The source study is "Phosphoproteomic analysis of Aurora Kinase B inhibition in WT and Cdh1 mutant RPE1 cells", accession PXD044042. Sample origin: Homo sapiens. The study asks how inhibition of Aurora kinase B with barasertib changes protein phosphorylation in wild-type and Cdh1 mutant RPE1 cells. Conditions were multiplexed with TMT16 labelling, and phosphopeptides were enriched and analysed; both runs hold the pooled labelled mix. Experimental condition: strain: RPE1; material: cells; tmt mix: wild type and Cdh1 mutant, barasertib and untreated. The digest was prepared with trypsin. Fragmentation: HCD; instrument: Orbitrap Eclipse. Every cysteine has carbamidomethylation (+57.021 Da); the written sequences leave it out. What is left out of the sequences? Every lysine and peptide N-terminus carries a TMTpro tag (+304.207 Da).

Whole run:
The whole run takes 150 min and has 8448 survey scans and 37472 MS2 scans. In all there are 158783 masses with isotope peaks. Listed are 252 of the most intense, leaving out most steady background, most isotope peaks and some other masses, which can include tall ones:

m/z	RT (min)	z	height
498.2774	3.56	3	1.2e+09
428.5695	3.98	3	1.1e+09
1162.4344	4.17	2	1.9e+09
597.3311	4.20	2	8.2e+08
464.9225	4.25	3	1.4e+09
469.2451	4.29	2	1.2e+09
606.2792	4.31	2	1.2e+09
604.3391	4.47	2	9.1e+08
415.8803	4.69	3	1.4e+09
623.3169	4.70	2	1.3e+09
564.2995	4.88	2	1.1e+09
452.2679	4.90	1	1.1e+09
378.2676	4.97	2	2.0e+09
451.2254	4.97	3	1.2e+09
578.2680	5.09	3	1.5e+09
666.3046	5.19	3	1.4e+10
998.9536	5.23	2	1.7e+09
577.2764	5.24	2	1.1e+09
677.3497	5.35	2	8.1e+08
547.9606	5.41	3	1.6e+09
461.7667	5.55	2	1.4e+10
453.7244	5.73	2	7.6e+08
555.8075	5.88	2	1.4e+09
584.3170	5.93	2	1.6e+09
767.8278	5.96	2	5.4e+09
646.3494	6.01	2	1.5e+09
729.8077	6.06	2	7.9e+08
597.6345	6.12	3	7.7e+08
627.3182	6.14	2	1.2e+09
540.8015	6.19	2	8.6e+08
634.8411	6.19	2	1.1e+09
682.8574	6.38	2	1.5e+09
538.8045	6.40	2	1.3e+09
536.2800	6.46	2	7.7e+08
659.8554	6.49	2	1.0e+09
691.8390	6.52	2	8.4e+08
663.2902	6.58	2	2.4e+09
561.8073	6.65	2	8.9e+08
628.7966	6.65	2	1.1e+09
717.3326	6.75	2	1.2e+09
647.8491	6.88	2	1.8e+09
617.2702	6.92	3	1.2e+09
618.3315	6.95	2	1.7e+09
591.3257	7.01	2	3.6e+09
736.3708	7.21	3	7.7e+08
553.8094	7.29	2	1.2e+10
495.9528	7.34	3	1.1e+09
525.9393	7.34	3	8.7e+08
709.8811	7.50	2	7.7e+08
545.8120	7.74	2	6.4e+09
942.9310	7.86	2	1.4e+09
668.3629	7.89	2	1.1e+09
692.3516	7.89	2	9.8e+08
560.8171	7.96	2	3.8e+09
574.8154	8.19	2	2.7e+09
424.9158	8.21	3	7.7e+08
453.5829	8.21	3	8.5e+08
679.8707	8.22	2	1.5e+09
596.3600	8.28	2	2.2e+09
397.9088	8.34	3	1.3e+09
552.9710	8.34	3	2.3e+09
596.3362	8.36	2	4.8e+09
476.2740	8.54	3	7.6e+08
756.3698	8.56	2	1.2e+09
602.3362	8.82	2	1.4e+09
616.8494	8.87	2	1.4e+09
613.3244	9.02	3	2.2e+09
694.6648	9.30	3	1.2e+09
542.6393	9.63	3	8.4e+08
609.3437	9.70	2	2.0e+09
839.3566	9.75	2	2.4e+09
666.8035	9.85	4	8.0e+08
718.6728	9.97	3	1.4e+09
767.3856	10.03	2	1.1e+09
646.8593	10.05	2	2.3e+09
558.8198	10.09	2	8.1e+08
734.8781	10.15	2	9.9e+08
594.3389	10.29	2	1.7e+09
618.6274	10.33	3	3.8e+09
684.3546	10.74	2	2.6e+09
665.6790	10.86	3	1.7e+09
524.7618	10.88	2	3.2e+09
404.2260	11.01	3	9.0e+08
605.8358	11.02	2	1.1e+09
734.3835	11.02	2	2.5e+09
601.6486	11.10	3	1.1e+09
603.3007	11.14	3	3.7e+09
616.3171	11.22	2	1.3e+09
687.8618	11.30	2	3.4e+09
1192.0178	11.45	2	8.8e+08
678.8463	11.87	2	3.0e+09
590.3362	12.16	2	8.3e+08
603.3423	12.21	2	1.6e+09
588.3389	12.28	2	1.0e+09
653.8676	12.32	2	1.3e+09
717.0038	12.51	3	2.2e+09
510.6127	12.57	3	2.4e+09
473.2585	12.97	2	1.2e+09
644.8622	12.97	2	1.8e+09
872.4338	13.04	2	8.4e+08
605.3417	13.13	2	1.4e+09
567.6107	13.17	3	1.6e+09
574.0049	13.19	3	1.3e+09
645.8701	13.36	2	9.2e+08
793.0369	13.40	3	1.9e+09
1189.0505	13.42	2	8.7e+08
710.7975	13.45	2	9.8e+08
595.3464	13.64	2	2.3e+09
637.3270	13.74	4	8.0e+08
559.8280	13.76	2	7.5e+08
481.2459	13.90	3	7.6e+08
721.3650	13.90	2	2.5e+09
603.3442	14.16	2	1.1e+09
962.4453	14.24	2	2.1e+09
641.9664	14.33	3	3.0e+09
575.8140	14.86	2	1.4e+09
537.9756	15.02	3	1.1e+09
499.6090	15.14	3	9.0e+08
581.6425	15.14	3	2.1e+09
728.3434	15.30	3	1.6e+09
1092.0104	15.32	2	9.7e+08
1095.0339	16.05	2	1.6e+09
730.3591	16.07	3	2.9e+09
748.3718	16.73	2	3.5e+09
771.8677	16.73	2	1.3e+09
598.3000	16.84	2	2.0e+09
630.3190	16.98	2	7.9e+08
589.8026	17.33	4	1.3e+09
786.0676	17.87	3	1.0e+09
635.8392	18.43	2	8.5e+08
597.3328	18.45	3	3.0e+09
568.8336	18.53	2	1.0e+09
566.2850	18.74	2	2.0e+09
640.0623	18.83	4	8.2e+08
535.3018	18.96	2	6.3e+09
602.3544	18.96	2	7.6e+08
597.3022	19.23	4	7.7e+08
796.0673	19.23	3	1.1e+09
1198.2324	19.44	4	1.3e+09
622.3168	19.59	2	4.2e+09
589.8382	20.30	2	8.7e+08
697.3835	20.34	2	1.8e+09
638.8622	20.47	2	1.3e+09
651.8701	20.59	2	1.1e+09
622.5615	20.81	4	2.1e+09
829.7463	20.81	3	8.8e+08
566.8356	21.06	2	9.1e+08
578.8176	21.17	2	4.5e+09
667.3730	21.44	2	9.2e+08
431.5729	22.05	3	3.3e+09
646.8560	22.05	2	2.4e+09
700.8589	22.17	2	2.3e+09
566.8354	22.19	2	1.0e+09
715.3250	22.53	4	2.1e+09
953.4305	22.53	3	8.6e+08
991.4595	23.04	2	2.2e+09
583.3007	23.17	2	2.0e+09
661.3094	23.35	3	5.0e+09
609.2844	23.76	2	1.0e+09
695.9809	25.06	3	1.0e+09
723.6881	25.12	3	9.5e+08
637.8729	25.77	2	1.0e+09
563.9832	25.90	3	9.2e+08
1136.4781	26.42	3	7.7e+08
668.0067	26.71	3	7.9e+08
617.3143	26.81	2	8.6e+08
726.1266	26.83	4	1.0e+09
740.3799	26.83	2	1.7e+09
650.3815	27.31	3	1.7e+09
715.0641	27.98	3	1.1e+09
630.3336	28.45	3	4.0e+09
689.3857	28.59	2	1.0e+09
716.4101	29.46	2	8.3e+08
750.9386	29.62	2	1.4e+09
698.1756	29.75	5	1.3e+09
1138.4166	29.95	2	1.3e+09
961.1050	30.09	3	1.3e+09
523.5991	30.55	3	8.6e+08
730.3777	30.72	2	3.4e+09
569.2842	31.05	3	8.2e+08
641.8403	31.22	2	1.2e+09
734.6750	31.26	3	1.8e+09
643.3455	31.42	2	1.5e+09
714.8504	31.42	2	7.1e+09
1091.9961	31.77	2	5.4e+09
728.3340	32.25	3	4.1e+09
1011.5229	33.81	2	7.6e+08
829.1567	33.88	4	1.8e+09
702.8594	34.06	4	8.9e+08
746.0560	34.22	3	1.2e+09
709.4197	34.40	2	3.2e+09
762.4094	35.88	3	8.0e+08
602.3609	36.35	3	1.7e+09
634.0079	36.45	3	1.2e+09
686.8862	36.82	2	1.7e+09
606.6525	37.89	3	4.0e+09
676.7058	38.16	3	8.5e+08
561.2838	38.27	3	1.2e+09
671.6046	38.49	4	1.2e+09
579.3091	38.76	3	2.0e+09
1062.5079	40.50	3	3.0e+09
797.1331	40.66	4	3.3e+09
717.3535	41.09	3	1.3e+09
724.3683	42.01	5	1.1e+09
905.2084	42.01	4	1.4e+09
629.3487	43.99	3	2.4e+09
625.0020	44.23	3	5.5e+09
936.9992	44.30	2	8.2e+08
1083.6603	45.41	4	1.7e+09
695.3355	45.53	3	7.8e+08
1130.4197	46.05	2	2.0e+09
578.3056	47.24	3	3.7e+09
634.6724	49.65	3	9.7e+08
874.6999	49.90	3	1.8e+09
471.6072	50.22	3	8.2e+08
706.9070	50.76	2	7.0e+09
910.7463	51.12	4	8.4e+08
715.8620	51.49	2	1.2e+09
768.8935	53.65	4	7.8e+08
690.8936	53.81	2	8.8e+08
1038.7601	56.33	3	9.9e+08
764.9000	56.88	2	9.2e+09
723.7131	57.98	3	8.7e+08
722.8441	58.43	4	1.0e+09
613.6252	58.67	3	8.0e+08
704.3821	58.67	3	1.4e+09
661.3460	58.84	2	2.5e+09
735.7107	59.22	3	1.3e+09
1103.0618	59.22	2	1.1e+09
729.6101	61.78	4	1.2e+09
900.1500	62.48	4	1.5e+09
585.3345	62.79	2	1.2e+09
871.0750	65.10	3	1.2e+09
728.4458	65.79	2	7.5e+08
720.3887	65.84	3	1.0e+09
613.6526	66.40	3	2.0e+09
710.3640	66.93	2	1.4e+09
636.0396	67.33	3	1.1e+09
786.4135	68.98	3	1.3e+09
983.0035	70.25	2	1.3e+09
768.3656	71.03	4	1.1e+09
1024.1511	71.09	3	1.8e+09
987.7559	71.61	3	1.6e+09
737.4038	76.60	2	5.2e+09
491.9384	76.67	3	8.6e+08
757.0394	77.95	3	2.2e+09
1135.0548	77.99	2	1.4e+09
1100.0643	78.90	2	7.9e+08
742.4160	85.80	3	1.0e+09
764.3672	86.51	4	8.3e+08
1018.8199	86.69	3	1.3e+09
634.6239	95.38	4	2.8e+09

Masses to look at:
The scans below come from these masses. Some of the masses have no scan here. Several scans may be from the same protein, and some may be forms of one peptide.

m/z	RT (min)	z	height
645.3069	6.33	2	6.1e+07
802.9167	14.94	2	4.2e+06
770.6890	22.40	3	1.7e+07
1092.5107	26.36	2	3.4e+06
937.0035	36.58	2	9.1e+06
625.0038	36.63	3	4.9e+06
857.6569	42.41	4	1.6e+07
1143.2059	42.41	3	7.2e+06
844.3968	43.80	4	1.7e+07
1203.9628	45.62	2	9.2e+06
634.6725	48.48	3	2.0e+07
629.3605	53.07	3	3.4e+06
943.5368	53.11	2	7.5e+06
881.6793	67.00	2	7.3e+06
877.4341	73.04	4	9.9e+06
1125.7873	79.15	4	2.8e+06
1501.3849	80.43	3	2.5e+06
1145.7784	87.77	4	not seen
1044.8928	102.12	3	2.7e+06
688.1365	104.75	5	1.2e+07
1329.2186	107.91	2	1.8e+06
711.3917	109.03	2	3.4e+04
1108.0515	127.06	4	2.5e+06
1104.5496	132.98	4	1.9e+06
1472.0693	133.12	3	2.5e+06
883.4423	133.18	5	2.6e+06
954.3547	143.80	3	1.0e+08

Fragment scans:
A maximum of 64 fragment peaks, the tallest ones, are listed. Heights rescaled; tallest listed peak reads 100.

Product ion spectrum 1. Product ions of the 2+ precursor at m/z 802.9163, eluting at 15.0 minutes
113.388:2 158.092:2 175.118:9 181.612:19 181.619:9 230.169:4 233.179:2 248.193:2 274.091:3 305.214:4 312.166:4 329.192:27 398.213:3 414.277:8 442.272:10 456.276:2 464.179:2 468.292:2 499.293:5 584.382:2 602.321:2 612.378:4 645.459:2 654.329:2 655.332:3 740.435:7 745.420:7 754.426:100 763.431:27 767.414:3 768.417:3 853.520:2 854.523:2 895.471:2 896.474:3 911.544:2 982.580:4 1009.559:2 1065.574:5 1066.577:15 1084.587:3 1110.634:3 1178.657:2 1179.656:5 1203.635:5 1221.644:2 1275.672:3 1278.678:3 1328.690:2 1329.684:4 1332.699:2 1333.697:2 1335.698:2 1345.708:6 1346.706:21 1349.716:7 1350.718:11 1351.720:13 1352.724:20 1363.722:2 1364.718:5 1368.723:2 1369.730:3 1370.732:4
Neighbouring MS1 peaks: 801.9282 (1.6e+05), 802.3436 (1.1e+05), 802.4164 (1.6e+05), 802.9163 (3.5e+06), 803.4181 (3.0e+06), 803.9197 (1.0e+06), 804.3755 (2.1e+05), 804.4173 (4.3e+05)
Annotated peaks:
175.118  y1 +R
329.192  y3 +PG
442.272  b1 +H
499.293  b2 +G
612.378  b3 +L
740.435  b4 +Q
853.520  b5 +L
158.092  y1-NH3
312.166  y3-NH3
398.213  y4-H3PO4
654.329  y7-H3PO4
767.414  y8-H3PO4
895.471  y9-H3PO4
1065.574  y11-H3PO4
1178.657  b9-H3PO4
414.277  a1
584.382  a3
305.214  whole tag
854.523  b5 M+1
First choice: HGLQLGAQS(+79.97)PGR (0.99)

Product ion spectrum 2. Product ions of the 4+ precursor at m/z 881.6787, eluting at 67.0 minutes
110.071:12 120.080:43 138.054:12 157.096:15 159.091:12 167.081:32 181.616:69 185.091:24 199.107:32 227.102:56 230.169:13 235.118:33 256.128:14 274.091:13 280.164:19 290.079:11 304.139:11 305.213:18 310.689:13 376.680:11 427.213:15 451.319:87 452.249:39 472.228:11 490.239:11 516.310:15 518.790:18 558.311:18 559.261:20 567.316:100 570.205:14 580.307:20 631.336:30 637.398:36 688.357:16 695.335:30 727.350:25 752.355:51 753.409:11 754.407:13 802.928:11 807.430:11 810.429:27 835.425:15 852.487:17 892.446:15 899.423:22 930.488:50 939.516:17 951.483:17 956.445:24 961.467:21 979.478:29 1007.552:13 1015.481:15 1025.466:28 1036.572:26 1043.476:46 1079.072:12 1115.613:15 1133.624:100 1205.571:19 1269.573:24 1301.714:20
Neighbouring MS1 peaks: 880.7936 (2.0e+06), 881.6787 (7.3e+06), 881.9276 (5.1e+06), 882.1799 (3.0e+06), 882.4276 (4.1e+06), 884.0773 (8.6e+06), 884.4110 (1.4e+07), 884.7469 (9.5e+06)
Annotated peaks:
451.319  y1 +K
637.398  y2 +W
852.487  y5 +GGT
939.516  y6 +S
1036.572  y7 +P
518.790  y7 2+
1133.624  y8 +P
567.316  y8 2+
1301.714  y10 +PA
979.478  y16 2+
452.249  b1 +M(+15.99)
580.307  b2 +Q
695.335  b3 +N(+0.98)
752.355  b4 +G
899.423  b5 +F
956.445  b6 +G
1043.476  b7 +S
1269.573  b9 +PE
310.689  y2-NH3 2+
1115.613  y8-H2O
558.311  y8-H2O 2+
754.407  y12-H3PO4 2+
802.928  y13-H3PO4 2+
930.488  y16-H3PO4 2+
1079.072  y19-H3PO4 2+
516.310  b2-CH4SO
631.336  b3-CH4SO
688.357  b4-CH4SO
835.425  b5-CH4SO
892.446  b6-CH4SO
1025.466  b7-H2O
1205.571  b9-CH4SO
1015.481  a7
157.096  int(SP-CO)
167.081  int(SP-H2O)
185.091  int(SP)
199.107  int(TP)
227.102  int(PE)
235.118  int(PH)
256.128  int(PGT)
490.239  int(PGTPH)
570.205  int(PHS(+79.97)PA)
110.071  immonium H
120.080  immonium F
159.091  immonium W
305.213  whole tag
First choice: M(+15.99)QN(+0.98)GFGSPEPSLPGTPHS(+79.97)PAPPSGGTWK (0.90)

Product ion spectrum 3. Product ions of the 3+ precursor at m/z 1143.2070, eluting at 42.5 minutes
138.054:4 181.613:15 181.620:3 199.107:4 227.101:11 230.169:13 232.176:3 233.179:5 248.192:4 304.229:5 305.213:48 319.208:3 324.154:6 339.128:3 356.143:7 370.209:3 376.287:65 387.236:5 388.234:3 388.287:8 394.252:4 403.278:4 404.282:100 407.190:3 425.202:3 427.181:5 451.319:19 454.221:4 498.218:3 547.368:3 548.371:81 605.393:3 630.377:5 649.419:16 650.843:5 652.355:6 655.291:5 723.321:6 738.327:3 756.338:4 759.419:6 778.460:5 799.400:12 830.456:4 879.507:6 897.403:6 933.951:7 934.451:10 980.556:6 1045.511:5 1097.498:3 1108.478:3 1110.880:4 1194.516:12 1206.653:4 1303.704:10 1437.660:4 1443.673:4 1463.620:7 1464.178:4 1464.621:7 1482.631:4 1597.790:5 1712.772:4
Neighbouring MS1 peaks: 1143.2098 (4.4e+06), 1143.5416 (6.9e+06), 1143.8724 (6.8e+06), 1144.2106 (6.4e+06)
Annotated peaks:
451.319  y1 +K
548.371  y2 +P
649.419  y3 +T
778.460  y4 +E
879.507  y5 +T
980.556  y6 +T
1206.653  y8 +PE
1303.704  y9 +P
652.355  y9 2+
404.282  b1 +V
630.377  b3 +PE
759.419  b4 +E
830.456  b5 +A
650.843  b9 2+
1597.790  b12-H3PO4
799.400  b12-H3PO4 2+
933.951  b15-H3PO4 2+
376.287  a1
199.107  int(TP)
227.101  int(PE)
324.154  int(PPE)
356.143  int(PEE)
425.202  int(PPET)
427.181  int(PEEA)
498.218  int(PEEAA)
655.291  int(PPETTE)
305.213  whole tag
934.451  b15-H3PO4 2+ M+1
First choice: VPEEAAQDRPMS(+79.97)PGDCPPETTETPK (0.99)

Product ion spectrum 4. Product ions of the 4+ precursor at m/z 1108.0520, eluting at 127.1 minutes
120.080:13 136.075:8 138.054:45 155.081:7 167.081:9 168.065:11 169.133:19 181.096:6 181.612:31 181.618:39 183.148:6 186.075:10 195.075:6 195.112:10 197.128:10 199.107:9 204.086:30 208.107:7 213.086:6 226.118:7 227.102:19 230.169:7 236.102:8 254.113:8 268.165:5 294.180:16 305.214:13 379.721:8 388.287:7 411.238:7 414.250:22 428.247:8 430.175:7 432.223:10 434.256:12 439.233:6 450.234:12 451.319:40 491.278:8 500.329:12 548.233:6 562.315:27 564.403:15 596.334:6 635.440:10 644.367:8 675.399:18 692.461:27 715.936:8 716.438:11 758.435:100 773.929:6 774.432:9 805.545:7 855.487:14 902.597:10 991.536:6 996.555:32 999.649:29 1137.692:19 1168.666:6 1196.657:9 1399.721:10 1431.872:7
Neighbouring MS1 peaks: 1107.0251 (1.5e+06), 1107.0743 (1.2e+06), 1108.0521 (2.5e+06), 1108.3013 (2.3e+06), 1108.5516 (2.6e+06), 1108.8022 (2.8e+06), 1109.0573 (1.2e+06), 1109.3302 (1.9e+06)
Annotated peaks:
451.319  y1 +K
564.403  y2 +L
635.440  y3 +A
692.461  y4 +G
805.545  y5 +L
902.597  y6 +P
999.649  y7 +P
500.329  y7 2+
773.929  y12 2+
434.256  b1 +E
491.278  b2 +G
562.315  b3 +A
675.399  b4 +L
758.435  b5-H3PO4
855.487  b6-H3PO4
1196.657  b9-H3PO4
268.165  int(PLG)
294.180  int(PPV)
430.175  int(PGM(+15.99)Q)
439.233  int(PPPF)
548.233  int(PSSFE)
120.080  immonium F
305.214  whole tag
774.432  y12 2+ M+1
First choice: EGALT(+79.97)PPPFPSSFELAQENGPGM(+15.99)QPPVSS(+79.97)PPLGALK (0.60) / EGALT(+79.97)PPPFPSSFELAQENGPGM(+15.99)QPPVS(+79.97)SPPLGALK (0.20)
Too few site-determining ions to place the modification firmly.

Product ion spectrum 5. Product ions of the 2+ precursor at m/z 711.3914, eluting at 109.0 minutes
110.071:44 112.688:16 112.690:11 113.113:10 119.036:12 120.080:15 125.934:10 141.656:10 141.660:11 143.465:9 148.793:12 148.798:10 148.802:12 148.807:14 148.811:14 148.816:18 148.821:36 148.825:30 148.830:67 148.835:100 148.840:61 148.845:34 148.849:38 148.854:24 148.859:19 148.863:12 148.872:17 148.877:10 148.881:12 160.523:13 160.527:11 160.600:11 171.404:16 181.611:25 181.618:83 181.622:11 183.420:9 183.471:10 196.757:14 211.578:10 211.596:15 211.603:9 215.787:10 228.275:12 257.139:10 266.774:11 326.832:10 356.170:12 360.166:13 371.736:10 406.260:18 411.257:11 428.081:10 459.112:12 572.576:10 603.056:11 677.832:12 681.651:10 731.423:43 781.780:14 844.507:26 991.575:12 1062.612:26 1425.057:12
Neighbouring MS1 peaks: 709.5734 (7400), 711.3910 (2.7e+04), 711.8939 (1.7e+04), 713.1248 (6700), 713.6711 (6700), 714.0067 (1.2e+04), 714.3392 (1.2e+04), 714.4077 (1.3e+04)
Annotated peaks:
360.166  y3 +HFG
406.260  b1 +T
731.423  b4 +PLD
844.507  b5 +L
991.575  b6 +F
1062.612  b7 +A
110.071  immonium H
120.080  immonium F
First choice: TPLDLFAHFG (0.65)

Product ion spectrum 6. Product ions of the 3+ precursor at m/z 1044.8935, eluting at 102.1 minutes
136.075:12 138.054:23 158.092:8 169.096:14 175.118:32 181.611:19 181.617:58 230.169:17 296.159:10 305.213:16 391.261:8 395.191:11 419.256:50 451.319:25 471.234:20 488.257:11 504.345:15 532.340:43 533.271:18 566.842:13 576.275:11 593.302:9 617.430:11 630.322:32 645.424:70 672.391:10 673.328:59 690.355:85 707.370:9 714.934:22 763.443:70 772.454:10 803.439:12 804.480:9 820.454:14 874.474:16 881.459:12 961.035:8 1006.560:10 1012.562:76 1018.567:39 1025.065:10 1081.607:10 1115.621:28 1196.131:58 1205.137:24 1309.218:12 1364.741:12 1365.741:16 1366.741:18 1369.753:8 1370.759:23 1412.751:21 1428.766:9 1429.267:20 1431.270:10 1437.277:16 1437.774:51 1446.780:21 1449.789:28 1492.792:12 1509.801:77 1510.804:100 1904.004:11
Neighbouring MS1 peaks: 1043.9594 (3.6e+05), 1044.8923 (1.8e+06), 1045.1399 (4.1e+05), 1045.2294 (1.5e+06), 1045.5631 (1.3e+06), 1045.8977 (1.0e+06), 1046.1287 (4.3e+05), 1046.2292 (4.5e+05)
Annotated peaks:
175.118  y1 +R
593.302  y5
690.355  y6 +P
803.439  y7 +L
874.474  y8 +A
1115.621  y11 +AGL
1412.751  y14 +PAE
1509.801  y15 +P
419.256  b1 +N
532.340  b2 +L
645.424  b3 +L
566.842  b7 2+
672.391  b9 2+ +PN
158.092  y1-NH3
576.275  y5-NH3
673.328  y6-NH3
763.443  b11-H3PO4 2+
391.261  a1
504.345  a2
617.430  a3
169.096  int(PA)
296.159  int(PPT)
395.191  int(PPAE)
488.257  int(PAYR)
136.075  immonium Y
305.213  whole tag
1510.804  y15 M+1
First choice: NLLPAYRPNLS(+79.97)PPAEAGLALPPTGYR (0.99)

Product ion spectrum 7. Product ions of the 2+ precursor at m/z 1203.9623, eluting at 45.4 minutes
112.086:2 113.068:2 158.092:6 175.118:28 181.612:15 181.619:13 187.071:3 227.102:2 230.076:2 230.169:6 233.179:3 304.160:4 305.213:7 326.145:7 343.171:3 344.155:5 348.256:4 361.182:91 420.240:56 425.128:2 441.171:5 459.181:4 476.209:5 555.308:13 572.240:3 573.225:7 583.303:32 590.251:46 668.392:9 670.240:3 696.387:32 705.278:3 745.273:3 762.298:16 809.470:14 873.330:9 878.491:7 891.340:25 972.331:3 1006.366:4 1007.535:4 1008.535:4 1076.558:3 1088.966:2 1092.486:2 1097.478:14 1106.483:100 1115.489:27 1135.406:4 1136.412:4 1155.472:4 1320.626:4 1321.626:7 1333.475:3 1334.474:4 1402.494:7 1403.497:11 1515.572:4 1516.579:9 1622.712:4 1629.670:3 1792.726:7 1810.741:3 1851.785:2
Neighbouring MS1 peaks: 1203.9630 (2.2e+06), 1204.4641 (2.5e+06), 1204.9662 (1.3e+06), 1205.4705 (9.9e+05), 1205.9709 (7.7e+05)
Annotated peaks:
175.118  y1 +R
304.160  y2 +E
361.182  y3 +G
476.209  y4 +D
590.251  y5 +N
705.278  y6 +D
762.298  y7 +G
891.340  y8 +E
1006.366  y9 +D
1135.406  y10 +E
420.240  b1 +D
583.303  b2 +Y
696.387  b3 +L
809.470  b4 +L
1516.579  b9
158.092  y1-NH3
343.171  y3-H2O
344.155  y3-NH3
459.181  y4-NH3
572.240  y5-H2O
573.225  y5-NH3
745.273  y7-NH3
873.330  y8-H2O
1333.475  y12-H3PO4
878.491  b5-H3PO4
1007.535  b6-H3PO4
555.308  a2
668.392  a3
187.071  int(EG)
230.076  int(DN)
112.086  immonium R-NH3
305.213  whole tag
1008.535  b6-H3PO4 M+1
1136.412  y10 M+1
First choice: DYLLS(+79.97)ES(+79.97)EDEGDNDGER (0.99)

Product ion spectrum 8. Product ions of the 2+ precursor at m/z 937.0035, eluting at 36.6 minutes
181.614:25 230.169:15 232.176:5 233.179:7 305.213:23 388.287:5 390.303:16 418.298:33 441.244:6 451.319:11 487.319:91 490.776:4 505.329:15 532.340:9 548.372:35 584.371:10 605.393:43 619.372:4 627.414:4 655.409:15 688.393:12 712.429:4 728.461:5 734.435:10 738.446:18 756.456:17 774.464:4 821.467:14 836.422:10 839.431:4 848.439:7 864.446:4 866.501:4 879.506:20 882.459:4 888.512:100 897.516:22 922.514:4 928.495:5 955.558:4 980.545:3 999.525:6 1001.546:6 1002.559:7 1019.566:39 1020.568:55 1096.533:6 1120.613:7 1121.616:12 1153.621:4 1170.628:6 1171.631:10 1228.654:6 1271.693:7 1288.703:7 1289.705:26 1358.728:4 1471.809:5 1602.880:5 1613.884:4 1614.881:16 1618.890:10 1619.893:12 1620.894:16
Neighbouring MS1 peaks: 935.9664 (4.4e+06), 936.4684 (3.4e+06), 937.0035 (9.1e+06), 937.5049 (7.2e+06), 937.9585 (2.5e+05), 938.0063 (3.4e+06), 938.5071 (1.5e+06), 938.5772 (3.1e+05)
Annotated peaks:
451.319  y1 +K
548.372  y2 +P
605.393  y3 +G
734.435  y4 +E
821.467  y5 +S
922.514  y6 +T
1019.566  y7 +P
1120.613  y8 +T
1288.703  y10 +PA
418.298  b1 +L
487.319  b2-H3PO4
584.371  b3-H3PO4
655.409  b4-H3PO4
756.456  b5-H3PO4
836.422  b5-H2O
1170.628  b9-H3PO4
390.303  a1
928.495  precursor-NH3 2+
305.213  whole tag
First choice: LS(+79.97)PATPTSEGPK (0.99)

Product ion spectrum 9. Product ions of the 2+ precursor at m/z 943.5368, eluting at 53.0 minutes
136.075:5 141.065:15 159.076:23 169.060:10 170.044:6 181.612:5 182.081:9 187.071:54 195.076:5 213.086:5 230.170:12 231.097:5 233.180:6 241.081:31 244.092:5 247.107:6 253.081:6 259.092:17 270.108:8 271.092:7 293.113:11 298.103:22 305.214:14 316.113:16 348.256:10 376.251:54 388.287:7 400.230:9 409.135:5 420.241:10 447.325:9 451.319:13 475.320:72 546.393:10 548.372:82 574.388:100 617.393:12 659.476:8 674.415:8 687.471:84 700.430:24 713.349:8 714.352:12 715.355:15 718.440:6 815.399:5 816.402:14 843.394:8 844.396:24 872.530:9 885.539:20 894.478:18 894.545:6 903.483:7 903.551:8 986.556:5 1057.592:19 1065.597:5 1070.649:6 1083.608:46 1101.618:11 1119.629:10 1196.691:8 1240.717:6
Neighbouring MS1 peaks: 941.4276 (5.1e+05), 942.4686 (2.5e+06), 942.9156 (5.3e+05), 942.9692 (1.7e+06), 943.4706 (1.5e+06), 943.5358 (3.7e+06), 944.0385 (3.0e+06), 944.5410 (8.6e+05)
Annotated peaks:
451.319  y1 +K
548.372  y2 +P
376.251  b1 +A
475.320  b2 +V
574.388  b3 +V
687.471  b4 +L
1070.649  b9
617.393  y3-H3PO4
718.440  y4-H3PO4
1101.618  y9-H3PO4
1240.717  b11-H3PO4
348.256  a1
447.325  a2
546.393  a3
659.476  a4
894.545  precursor-H3PO4 2+
141.065  int(GT-H2O)
159.076  int(GT)
305.214  whole tag
First choice: AVVLPGGTATS(+79.97)PK (0.95)

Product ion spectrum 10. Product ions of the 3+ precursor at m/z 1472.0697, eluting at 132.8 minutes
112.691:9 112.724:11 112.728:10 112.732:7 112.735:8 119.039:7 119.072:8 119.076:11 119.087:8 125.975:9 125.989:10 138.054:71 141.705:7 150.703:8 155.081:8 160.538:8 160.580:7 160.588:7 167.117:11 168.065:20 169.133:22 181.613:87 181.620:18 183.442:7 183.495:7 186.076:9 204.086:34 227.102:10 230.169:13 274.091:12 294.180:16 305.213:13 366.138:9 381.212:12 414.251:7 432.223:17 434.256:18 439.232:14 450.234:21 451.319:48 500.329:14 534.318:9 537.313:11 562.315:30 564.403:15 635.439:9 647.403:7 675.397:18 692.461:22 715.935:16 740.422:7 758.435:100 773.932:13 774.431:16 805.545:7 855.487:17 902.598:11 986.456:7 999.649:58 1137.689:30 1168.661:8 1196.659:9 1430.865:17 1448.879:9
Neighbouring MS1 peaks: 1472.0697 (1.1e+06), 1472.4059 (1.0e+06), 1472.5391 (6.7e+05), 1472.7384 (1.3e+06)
Annotated peaks:
451.319  y1 +K
564.403  y2 +L
635.439  y3 +A
692.461  y4 +G
805.545  y5 +L
902.598  y6 +P
999.649  y7 +P
500.329  y7 2+
773.932  y12 2+
434.256  b1 +E
562.315  b3 +GA
675.397  b4 +L
1448.879  y12-H3PO4
758.435  b5-H3PO4
855.487  b6-H3PO4
1196.659  b9-H3PO4
534.318  a3
647.403  a4
294.180  int(PPV)
381.212  int(PPVS)
439.232  int(PPPF)
305.213  whole tag
774.431  y12 2+ M+1
First choice: EGALT(+79.97)PPPFPSSFELAQENGPGMQPPVSS(+79.97)PPLGALK as its M+1 isotope (0.60) / EGALT(+79.97)PPPFPSSFELAQENGPGMQPPVS(+79.97)SPPLGALK as its M+1 isotope (0.20)
Too few site-determining ions to place the modification firmly.

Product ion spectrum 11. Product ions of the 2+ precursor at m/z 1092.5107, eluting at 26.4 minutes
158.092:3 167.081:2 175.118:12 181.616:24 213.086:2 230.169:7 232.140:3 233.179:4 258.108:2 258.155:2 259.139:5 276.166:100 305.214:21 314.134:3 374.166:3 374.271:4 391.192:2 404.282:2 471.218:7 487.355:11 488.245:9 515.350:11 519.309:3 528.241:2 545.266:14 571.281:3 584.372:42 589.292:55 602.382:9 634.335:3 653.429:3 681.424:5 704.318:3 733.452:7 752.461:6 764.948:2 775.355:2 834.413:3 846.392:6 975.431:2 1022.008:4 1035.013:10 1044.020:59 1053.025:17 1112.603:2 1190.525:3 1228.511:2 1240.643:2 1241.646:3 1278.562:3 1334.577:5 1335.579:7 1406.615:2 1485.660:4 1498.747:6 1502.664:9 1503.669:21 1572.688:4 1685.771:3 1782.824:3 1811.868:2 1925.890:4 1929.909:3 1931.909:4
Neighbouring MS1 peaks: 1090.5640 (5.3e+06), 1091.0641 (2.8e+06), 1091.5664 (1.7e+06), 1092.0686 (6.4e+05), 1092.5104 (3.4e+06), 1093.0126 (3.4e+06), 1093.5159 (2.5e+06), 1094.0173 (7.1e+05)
Annotated peaks:
175.118  y1 +R
276.166  y2 +T
391.192  y3 +D
488.245  y4 +P
589.292  y5 +T
704.318  y6 +D
775.355  y7 +A
846.392  y8 +A
975.431  y9 +E
1190.525  y11 +SQ
1334.577  y13 +GS
1502.664  y15 +PA
515.350  b2 +PL
158.092  y1-NH3
258.155  y2-H2O
259.139  y2-NH3
374.166  y3-NH3
471.218  y4-NH3
571.281  y5-H2O
584.372  b3-H3PO4
681.424  b4-H3PO4
752.461  b5-H3PO4
1240.643  b10-H3PO4
374.271  a1
487.355  a2
213.086  int(PD)
258.108  int(QE)
314.134  int(DTP)
528.241  int(PAGSSQ)
305.214  whole tag
1335.579  y13 M+1
First choice: PLS(+79.97)PAGSSQEAADTPDTR (0.99)

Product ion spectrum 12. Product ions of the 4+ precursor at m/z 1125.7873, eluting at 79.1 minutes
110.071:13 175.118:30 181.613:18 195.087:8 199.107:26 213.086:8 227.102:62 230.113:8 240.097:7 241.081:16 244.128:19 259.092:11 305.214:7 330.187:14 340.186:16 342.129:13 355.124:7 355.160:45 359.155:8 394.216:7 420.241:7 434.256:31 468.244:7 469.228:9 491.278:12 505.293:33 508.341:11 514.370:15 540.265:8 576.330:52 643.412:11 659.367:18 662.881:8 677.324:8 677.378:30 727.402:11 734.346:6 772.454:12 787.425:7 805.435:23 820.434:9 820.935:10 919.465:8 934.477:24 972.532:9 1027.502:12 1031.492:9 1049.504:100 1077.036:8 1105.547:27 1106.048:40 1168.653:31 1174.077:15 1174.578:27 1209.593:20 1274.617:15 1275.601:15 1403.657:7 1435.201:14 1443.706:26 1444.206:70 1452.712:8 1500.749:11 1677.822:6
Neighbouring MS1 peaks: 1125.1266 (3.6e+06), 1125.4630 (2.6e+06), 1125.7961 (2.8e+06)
Annotated peaks:
175.118  y1 +R
514.370  y4 +ILL
643.412  y5 +E
772.454  y6 +E
972.532  y8 +AE
1168.653  y10 +PV
662.881  y11 2+ +R
727.402  y12 2+ +E
820.434  y14 2+ +GE
434.256  b1 +E
505.293  b2 +A
576.330  b3 +A
677.378  b4 +T
805.435  b5 +Q
934.477  b6 +E
1049.504  b7 +D
1275.601  b9 +PE
1403.657  b10 +Q
919.465  y16-H3PO4 2+
1027.502  y18-H3PO4 2+
1077.036  y19-H3PO4 2+
1105.547  y20-H3PO4 2+
1174.077  y21-H3PO4 2+
1443.706  y26-H3PO4 2+
659.367  b4-H2O
787.425  b5-H2O
1031.492  b7-H2O
1209.593  b20-H2O 2+
195.087  int(HG)
199.107  int(PE-CO)
213.086  int(DP)
227.102  int(PE)
230.113  int(TQ)
241.081  int(EE-H2O)
244.128  int(AAT)
259.092  int(EE)
340.186  int(LPE)
342.129  int(EDP)
355.160  int(PEQ)
359.155  int(TQE)
468.244  int(PEQL)
469.228  int(PELE)
540.265  int(PELEA)
677.324  int(PELEAH)
110.071  immonium H
305.214  whole tag
820.935  y14 2+ M+1
1106.048  y20-H3PO4 2+ M+1
1174.578  y21-H3PO4 2+ M+1
1444.206  y26-H3PO4 2+ M+1
First choice: EAATQEDPEQLPELEAHGVSES(+79.97)EGEERPVAEEEILLR (0.85) / EAATQEDPEQLPELEAHGVS(+79.97)ESEGEERPVAEEEILLR (0.10)
Too few site-determining ions to place the modification firmly.

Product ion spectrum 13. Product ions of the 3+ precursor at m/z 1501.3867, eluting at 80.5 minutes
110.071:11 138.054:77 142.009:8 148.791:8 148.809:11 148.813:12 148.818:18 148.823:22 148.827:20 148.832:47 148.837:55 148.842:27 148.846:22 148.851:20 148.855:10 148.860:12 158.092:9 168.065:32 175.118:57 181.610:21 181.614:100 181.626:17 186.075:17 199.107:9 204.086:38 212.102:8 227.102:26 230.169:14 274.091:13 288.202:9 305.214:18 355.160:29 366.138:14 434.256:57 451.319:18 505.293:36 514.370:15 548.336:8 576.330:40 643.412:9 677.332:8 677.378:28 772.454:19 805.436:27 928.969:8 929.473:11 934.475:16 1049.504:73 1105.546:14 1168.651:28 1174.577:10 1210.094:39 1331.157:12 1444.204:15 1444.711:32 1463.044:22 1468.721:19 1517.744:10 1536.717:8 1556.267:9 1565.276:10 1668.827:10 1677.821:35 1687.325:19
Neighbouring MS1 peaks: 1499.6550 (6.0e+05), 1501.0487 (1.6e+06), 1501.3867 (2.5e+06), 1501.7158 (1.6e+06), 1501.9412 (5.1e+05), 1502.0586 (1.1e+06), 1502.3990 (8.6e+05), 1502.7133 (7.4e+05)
Annotated peaks:
175.118  y1 +R
288.202  y2 +L
514.370  y4 +IL
643.412  y5 +E
772.454  y6 +E
1168.651  y10
434.256  b1 +E
505.293  b2 +A
576.330  b3 +A
677.378  b4 +T
805.436  b5 +Q
934.475  b6 +E
1049.504  b7 +D
158.092  y1-NH3
1105.546  y20-H3PO4 2+
548.336  a3
355.160  int(PEQ)
110.071  immonium H
305.214  whole tag
First choice: EAATQEDPEQLPELEAHGVS(+79.97)ESEGEERPVAEEEILLR as its M+2 isotope (0.45) / EAATQEDPEQLPELEAHGVSES(+79.97)EGEERPVAEEEILLR as its M+2 isotope (0.40)
Too few site-determining ions to place the modification firmly.

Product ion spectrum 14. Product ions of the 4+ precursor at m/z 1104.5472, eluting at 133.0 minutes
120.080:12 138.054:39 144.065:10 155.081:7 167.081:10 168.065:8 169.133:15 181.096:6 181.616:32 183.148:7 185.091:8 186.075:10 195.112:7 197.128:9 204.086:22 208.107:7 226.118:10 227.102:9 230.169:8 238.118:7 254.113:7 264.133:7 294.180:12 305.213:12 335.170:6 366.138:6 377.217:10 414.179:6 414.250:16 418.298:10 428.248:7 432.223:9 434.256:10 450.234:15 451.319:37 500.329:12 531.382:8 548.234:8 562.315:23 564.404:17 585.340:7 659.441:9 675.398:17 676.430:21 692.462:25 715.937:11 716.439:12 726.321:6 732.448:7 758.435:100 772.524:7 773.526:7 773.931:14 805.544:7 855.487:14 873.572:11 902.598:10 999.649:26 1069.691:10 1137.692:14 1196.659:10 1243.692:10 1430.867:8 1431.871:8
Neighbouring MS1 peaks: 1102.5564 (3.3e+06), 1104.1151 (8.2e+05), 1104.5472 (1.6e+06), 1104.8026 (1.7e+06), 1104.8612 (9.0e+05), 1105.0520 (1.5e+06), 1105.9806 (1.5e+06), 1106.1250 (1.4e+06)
Annotated peaks:
451.319  y1 +K
564.404  y2 +L
692.462  y4 +GA
805.544  y5 +L
902.598  y6 +P
999.649  y7 +P
500.329  y7 2+
773.931  y12 2+
434.256  b1 +E
562.315  b3 +GA
675.398  b4 +L
758.435  b5-H3PO4
855.487  b6-H3PO4
1196.659  b9-H3PO4
155.081  int(GP)
167.081  int(PS-H2O)
169.133  int(PV-CO)
185.091  int(PS)
195.112  int(PP)
197.128  int(PV)
226.118  int(QP)
294.180  int(PPV)
414.179  int(PGMQ)
548.234  int(PSSFE)
120.080  immonium F
305.213  whole tag
First choice: EGALT(+79.97)PPPFPSSFELAQEN(+0.98)GPGMQPPVS(+79.97)SPPLGALK as its M+1 isotope (0.80)

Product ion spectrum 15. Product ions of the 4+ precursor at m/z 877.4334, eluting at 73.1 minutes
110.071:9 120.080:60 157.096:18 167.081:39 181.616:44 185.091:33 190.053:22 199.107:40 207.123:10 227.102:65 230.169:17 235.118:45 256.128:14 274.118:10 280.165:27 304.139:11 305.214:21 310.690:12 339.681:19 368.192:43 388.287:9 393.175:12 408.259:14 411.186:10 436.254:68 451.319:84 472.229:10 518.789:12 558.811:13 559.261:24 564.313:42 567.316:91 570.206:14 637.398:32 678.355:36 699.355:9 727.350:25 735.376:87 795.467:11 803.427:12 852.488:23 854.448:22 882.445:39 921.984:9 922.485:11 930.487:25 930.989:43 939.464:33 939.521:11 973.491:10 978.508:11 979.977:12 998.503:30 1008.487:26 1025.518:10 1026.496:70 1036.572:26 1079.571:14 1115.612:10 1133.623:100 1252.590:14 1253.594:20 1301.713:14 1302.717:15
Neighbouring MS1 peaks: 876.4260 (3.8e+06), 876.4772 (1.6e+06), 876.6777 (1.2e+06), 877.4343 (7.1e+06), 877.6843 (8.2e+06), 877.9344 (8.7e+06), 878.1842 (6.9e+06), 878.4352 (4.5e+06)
Relative to scan 2, this peptide measures about 16.98 Da lighter. Shared peaks include that scan's y2, y5, y6, y7, y7 2+, y8, y8 2+ and y10. Shifted by that mass: that scan's b3 to 678.355, b4 to 735.376, b5 to 882.445, b6 to 939.464, b7 to 1026.496.
Annotated peaks:
451.319  y1 +K
637.398  y2 +W
795.467  y4 +GT
852.488  y5 +G
939.521  y6 +S
1036.572  y7 +P
518.789  y7 2+
1133.623  y8 +P
567.316  y8 2+
1301.713  y10 +PA
436.254  b1 +M
564.313  b2 +Q
678.355  b3 +N
735.376  b4 +G
882.445  b5 +F
939.464  b6 +G
1026.496  b7 +S
1252.590  b9 +PE
310.690  y2-NH3 2+
922.485  y6-NH3
1115.612  y8-H2O
930.487  y16-H3PO4 2+
1008.487  b7-H2O
408.259  a1
854.448  a5
998.503  a7
157.096  int(SP-CO)
167.081  int(SP-H2O)
185.091  int(SP)
199.107  int(TP)
207.123  int(PH-CO)
227.102  int(PE)
235.118  int(PH)
256.128  int(PGT)
411.186  int(SPEP)
570.206  int(PHS(+79.97)PA)
110.071  immonium H
120.080  immonium F
305.214  whole tag
930.989  y16-H3PO4 2+ M+1
1253.594  b9 M+1
1302.717  y10 M+1
First choice: MQNGFGSPEPSLPGTPHS(+79.97)PAPPSGGTWK (0.55) / MQNGFGSPEPSLPGT(+79.97)PHSPAPPSGGTWK (0.40)
Too few site-determining ions to place the modification firmly.

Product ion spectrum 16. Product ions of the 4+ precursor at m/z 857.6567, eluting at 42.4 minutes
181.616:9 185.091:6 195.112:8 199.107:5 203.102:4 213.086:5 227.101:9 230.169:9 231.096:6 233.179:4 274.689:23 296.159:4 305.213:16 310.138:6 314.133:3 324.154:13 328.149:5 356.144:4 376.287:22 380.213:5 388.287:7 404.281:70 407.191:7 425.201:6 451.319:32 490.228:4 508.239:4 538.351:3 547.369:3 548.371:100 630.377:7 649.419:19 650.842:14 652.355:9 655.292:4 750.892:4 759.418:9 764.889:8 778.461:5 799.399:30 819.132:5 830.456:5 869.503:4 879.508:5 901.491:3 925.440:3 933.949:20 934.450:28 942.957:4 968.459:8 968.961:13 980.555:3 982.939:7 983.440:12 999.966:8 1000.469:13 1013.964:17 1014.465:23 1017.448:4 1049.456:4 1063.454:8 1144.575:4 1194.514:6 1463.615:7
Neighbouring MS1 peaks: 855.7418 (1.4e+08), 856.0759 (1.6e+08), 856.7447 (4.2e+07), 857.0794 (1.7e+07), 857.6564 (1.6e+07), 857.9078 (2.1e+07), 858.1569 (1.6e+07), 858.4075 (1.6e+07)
The same neutral mass as scan 3, in a different charge state and at about the same time. Shared peaks include that scan's b9 2+, y1, y2, y3, y4, y5, y6 and y9 2+.
Annotated peaks:
451.319  y1 +K
548.371  y2 +P
274.689  y2 2+
649.419  y3 +T
778.461  y4 +E
879.508  y5 +T
980.555  y6 +T
652.355  y9 2+ +PPE
404.281  b1 +V
630.377  b3 +PE
759.418  b4 +E
830.456  b5 +A
901.491  b6 +A
1144.575  b8 +QD
650.842  b9 2+ +R
764.889  b11 2+ +PM
982.939  b15 2+
799.399  b12-H3PO4 2+
933.949  b15-H3PO4 2+
1013.964  b16-H3PO4 2+
376.287  a1
185.091  int(TT-H2O)
195.112  int(PP)
199.107  int(TP)
203.102  int(TT)
213.086  int(ET-H2O)
227.101  int(PE)
231.096  int(ET)
310.138  int(PET-H2O)
324.154  int(PPE)
328.149  int(PET)
356.144  int(PEE)
425.201  int(PPET)
655.292  int(PPETTE)
305.213  whole tag
934.450  b15-H3PO4 2+ M+1
983.440  b15 2+ M+1
1014.465  b16-H3PO4 2+ M+1
First choice: VPEEAAQDRPMS(+79.97)PGDCPPETTETPK (0.99)

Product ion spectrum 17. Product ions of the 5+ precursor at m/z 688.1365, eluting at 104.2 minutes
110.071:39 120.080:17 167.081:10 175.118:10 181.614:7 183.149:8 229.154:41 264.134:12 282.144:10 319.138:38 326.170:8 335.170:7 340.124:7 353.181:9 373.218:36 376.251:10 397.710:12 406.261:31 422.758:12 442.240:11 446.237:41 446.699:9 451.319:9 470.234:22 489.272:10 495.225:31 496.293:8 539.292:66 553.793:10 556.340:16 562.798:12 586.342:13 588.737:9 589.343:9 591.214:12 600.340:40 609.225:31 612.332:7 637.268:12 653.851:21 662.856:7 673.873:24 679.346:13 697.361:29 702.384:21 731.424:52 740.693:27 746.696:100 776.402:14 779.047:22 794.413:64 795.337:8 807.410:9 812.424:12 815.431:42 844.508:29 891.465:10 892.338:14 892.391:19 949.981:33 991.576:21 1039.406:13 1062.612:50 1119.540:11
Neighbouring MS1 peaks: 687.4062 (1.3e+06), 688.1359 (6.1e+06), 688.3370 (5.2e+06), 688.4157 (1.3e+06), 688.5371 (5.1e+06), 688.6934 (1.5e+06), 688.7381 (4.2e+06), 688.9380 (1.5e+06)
Annotated peaks:
175.118  y1 +R
373.218  y3 +PT
637.268  y5 +PS(+79.97)
319.138  y5 2+
795.337  y7 +SA
892.391  y8 +P
446.699  y8 2+
495.225  y9 2+ +P
406.261  b1 +T
731.424  b4 +PLD
844.508  b5 +L
991.576  b6 +F
1062.612  b7 +A
600.340  b8 2+ +H
673.873  b9 2+ +F
702.384  b10 2+ +G
815.431  b12 2+ +PE
949.981  b15 2+ +PGD
679.346  b16 3+ +H
1119.540  b18 2+ +SD
746.696  b18 3+
779.047  b19 3+ +P
442.240  y4-H3PO4
539.292  y5-H3PO4
697.361  y7-H3PO4
794.413  y8-H3PO4
397.710  y8-H3PO4 2+
891.465  y9-H3PO4
446.237  y9-H3PO4 2+
264.134  int(PPS-H2O)
282.144  int(PPS)
326.170  int(PLD)
340.124  int(DHS)
353.181  int(PPSA)
489.272  int(LDLF)
609.225  int(PGDHSD)
110.071  immonium H
120.080  immonium F
First choice: TPLDLFAHFGPEPGDHSDPLPPSAPS(+79.97)PTR (0.98)

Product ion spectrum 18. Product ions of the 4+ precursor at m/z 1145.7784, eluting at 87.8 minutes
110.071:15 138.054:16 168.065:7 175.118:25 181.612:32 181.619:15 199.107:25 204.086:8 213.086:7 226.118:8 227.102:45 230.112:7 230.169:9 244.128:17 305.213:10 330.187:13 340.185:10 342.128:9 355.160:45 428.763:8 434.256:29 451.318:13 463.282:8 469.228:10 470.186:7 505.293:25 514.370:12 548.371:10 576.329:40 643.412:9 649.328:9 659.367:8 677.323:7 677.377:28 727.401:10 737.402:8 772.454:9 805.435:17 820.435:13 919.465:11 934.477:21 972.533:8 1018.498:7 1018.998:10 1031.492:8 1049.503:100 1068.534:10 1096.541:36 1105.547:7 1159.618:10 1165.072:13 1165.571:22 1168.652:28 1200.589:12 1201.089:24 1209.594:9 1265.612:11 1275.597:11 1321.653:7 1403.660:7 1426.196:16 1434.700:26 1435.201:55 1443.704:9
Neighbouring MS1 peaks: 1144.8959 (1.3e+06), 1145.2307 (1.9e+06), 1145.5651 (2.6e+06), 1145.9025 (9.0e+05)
Relative to scan 12, this peptide measures about 79.96 Da heavier. Shared peaks include scan 12's y1, y4, y5, y6, y8, y10, y12 2+ and y14 2+.
Annotated peaks:
175.118  y1 +R
514.370  y4 +ILL
643.412  y5 +E
772.454  y6 +E
972.533  y8 +AE
1168.652  y10 +PV
727.401  y12 2+ +ER
820.435  y14 2+ +GE
434.256  b1 +E
505.293  b2 +A
576.329  b3 +A
677.377  b4 +T
805.435  b5 +Q
934.477  b6 +E
1049.503  b7 +D
1275.597  b9 +PE
1403.660  b10 +Q
919.465  y16-H3PO4 2+
659.367  b4-H2O
1031.492  b7-H2O
1209.594  b20-H3PO4 2+
199.107  int(PE-CO)
213.086  int(DP)
226.118  int(AAT-H2O)
227.102  int(PE)
230.112  int(TQ)
244.128  int(AAT)
340.185  int(LPE)
342.128  int(EDP)
355.160  int(PEQ)
469.228  int(PELE)
470.186  int(QEDP)
677.323  int(PELEAH)
110.071  immonium H
305.213  whole tag
First choice: EAATQEDPEQLPELEAHGVS(+79.97)ES(+79.97)EGEERPVAEEEILLR (0.99)

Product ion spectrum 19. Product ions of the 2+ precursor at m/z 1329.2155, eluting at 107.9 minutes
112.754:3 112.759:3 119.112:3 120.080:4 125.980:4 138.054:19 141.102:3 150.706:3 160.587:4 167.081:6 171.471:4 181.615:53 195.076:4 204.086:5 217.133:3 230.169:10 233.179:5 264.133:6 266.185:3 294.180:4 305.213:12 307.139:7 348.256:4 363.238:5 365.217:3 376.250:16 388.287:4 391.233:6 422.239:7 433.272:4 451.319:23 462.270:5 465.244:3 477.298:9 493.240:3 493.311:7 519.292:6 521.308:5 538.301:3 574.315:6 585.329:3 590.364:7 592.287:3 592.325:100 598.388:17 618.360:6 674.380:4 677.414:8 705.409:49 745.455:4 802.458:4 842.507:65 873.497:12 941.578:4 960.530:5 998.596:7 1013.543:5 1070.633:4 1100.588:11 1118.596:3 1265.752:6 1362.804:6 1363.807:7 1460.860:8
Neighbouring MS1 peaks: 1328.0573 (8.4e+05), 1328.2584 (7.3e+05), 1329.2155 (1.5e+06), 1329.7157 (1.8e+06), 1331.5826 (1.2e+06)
Annotated peaks:
451.319  y1 +K
598.388  y2 +F
745.455  y3 +F
842.507  y4 +P
941.578  y5 +V
998.596  y6 +G
1265.752  y9 +PVA
1362.804  y10 +P
376.250  b1 +A
477.298  b2 +T
592.325  b3 +D
705.409  b4 +I
802.458  b5 +P
873.497  b6 +A
960.530  b7 +S
574.315  b3-H2O
1100.588  b9-H3PO4
348.256  a1
677.414  a4
294.180  int(PPV)
365.217  int(PPVA)
391.233  int(PPPV)
422.239  int(PPVAG)
462.270  int(PPPVA)
519.292  int(PPPVAG)
521.308  int(PPVAGV)
120.080  immonium F
305.213  whole tag
1363.807  y10 M+1
First choice: ATDIPASAS(+79.97)PPPVAGVPFFK (0.98)

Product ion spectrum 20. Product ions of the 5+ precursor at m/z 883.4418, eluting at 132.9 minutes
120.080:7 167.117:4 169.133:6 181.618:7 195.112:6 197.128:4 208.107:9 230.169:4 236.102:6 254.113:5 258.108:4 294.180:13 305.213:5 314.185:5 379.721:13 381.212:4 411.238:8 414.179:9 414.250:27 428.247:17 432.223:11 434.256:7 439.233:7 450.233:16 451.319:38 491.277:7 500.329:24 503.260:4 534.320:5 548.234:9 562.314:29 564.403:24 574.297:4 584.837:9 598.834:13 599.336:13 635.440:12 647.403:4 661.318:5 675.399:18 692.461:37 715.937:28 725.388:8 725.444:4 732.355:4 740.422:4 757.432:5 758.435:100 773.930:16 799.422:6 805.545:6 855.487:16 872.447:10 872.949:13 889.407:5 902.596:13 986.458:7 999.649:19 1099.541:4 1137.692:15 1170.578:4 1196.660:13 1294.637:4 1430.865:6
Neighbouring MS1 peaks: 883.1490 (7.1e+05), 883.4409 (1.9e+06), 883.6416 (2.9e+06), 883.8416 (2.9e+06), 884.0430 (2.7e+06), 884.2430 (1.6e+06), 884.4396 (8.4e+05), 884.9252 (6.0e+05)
Annotated peaks:
451.319  y1 +K
564.403  y2 +L
635.440  y3 +A
692.461  y4 +G
805.545  y5 +L
902.596  y6 +P
999.649  y7 +P
500.329  y7 2+
773.930  y12 2+
434.256  b1 +E
491.277  b2 +G
562.314  b3 +A
675.399  b4 +L
1294.637  b9
758.435  b5-H3PO4
855.487  b6-H3PO4
1196.660  b9-H3PO4
534.320  a3
647.403  a4
167.117  int(PP-CO)
169.133  int(PV-CO)
195.112  int(PP)
197.128  int(PV)
258.108  int(QE)
294.180  int(PPV)
381.212  int(PPVS)
414.179  int(PGMQ)
439.233  int(PPPF)
548.234  int(PSSFE)
661.318  int(PSSFEL)
120.080  immonium F
305.213  whole tag
First choice: EGALT(+79.97)PPPFPSSFELAQENGPGMQPPVSS(+79.97)PPLGALK (0.65) / EGALT(+79.97)PPPFPSSFELAQENGPGMQPPVS(+79.97)SPPLGALK (0.20)
Too few site-determining ions to place the modification firmly.

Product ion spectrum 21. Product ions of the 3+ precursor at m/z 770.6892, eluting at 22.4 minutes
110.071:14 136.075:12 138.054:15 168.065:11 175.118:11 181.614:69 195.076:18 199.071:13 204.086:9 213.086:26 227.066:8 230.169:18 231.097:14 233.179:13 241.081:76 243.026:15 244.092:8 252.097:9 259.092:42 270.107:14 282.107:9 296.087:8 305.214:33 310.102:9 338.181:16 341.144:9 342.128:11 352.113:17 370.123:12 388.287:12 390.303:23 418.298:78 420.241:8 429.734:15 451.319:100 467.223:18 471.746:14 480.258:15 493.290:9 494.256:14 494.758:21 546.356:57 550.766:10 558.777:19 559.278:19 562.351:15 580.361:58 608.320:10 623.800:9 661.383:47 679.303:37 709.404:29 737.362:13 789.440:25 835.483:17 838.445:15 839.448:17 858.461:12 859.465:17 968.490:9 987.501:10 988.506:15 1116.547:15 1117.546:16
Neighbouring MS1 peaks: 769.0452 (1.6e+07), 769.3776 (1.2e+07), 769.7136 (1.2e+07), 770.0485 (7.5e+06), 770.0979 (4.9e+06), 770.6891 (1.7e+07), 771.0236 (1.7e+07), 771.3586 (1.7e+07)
Annotated peaks: no assignments
First choice: not identified

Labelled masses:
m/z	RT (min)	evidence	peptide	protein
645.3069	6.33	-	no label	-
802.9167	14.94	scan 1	HGLQLGAQS(+79.97)PGR	ZNF687
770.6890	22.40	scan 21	no label	-
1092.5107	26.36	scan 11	PLS(+79.97)PAGSSQEAADTPDTR	YJU2B
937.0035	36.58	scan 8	LS(+79.97)PATPTSEGPK	ZNF687
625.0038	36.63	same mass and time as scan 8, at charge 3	LS(+79.97)PATPTSEGPK	ZNF687
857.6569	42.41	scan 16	VPEEAAQDRPMS(+79.97)PGDCPPETTETPK	YJU2B
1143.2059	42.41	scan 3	VPEEAAQDRPMS(+79.97)PGDCPPETTETPK	YJU2B
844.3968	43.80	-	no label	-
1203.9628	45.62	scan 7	DYLLS(+79.97)ES(+79.97)EDEGDNDGER	UTP14A
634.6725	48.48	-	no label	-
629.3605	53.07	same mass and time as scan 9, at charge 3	AVVLPGGTATS(+79.97)PK	ZNF687
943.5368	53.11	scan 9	AVVLPGGTATS(+79.97)PK	ZNF687
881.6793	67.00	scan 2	M(+15.99)QN(+0.98)GFGSPEPSLPGTPHS(+79.97)PAPPSGGTWK	ZNF687
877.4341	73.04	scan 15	MQNGFGSPEPSLPGTPHS(+79.97)PAPPSGGTWK (site uncertain)	ZNF687
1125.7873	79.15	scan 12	EAATQEDPEQLPELEAHGVSES(+79.97)EGEERPVAEEEILLR (site uncertain)	UTP14A
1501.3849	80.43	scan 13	EAATQEDPEQLPELEAHGVS(+79.97)ESEGEERPVAEEEILLR as its M+2 isotope (site uncertain)	UTP14A
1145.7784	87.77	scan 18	EAATQEDPEQLPELEAHGVS(+79.97)ES(+79.97)EGEERPVAEEEILLR	UTP14A
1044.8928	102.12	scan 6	NLLPAYRPNLS(+79.97)PPAEAGLALPPTGYR	ZNF687
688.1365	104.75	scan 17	TPLDLFAHFGPEPGDHSDPLPPSAPS(+79.97)PTR	ZNF687
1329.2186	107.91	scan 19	ATDIPASAS(+79.97)PPPVAGVPFFK	ZNF687
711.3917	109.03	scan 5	TPLDLFAHFG (uncertain)	ZNF687, if the peptide is right
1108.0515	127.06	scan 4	EGALT(+79.97)PPPFPSSFELAQENGPGM(+15.99)QPPVSS(+79.97)PPLGALK (uncertain)	ZNF687, if the peptide is right
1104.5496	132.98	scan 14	EGALT(+79.97)PPPFPSSFELAQEN(+0.98)GPGMQPPVS(+79.97)SPPLGALK as its M+1 isotope (uncertain)	ZNF687, if the peptide is right
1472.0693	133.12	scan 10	EGALT(+79.97)PPPFPSSFELAQENGPGMQPPVSS(+79.97)PPLGALK as its M+1 isotope (site uncertain)	ZNF687
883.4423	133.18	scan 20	EGALT(+79.97)PPPFPSSFELAQENGPGMQPPVSS(+79.97)PPLGALK (site uncertain)	ZNF687
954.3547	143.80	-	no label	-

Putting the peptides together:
- Scans 1, 2, 6, 8, 9, 10, 15, 17, 19 and 20: 8 peptides of Zinc finger protein 687 (ZNF687, Q8N1G0). These scans cover residues 123-150, 158-222, 245-264, 373-384, 423-435, 509-534 and 1049-1060 of its 1237 residues. Scans 4, 5 and 14 may belong here too.
- Scans 3, 11 and 16: 2 peptides of Probable splicing factor YJU2B (YJU2B, P13994). These scans cover residues 321-345 and 360-377 of its 396 residues.
- Scans 7, 12, 13 and 18: 2 peptides of U3 small nucleolar RNA-associated protein 14 homolog A (UTP14A, Q9BVJ6). These scans cover residues 25-41 and 386-422 of its 771 residues.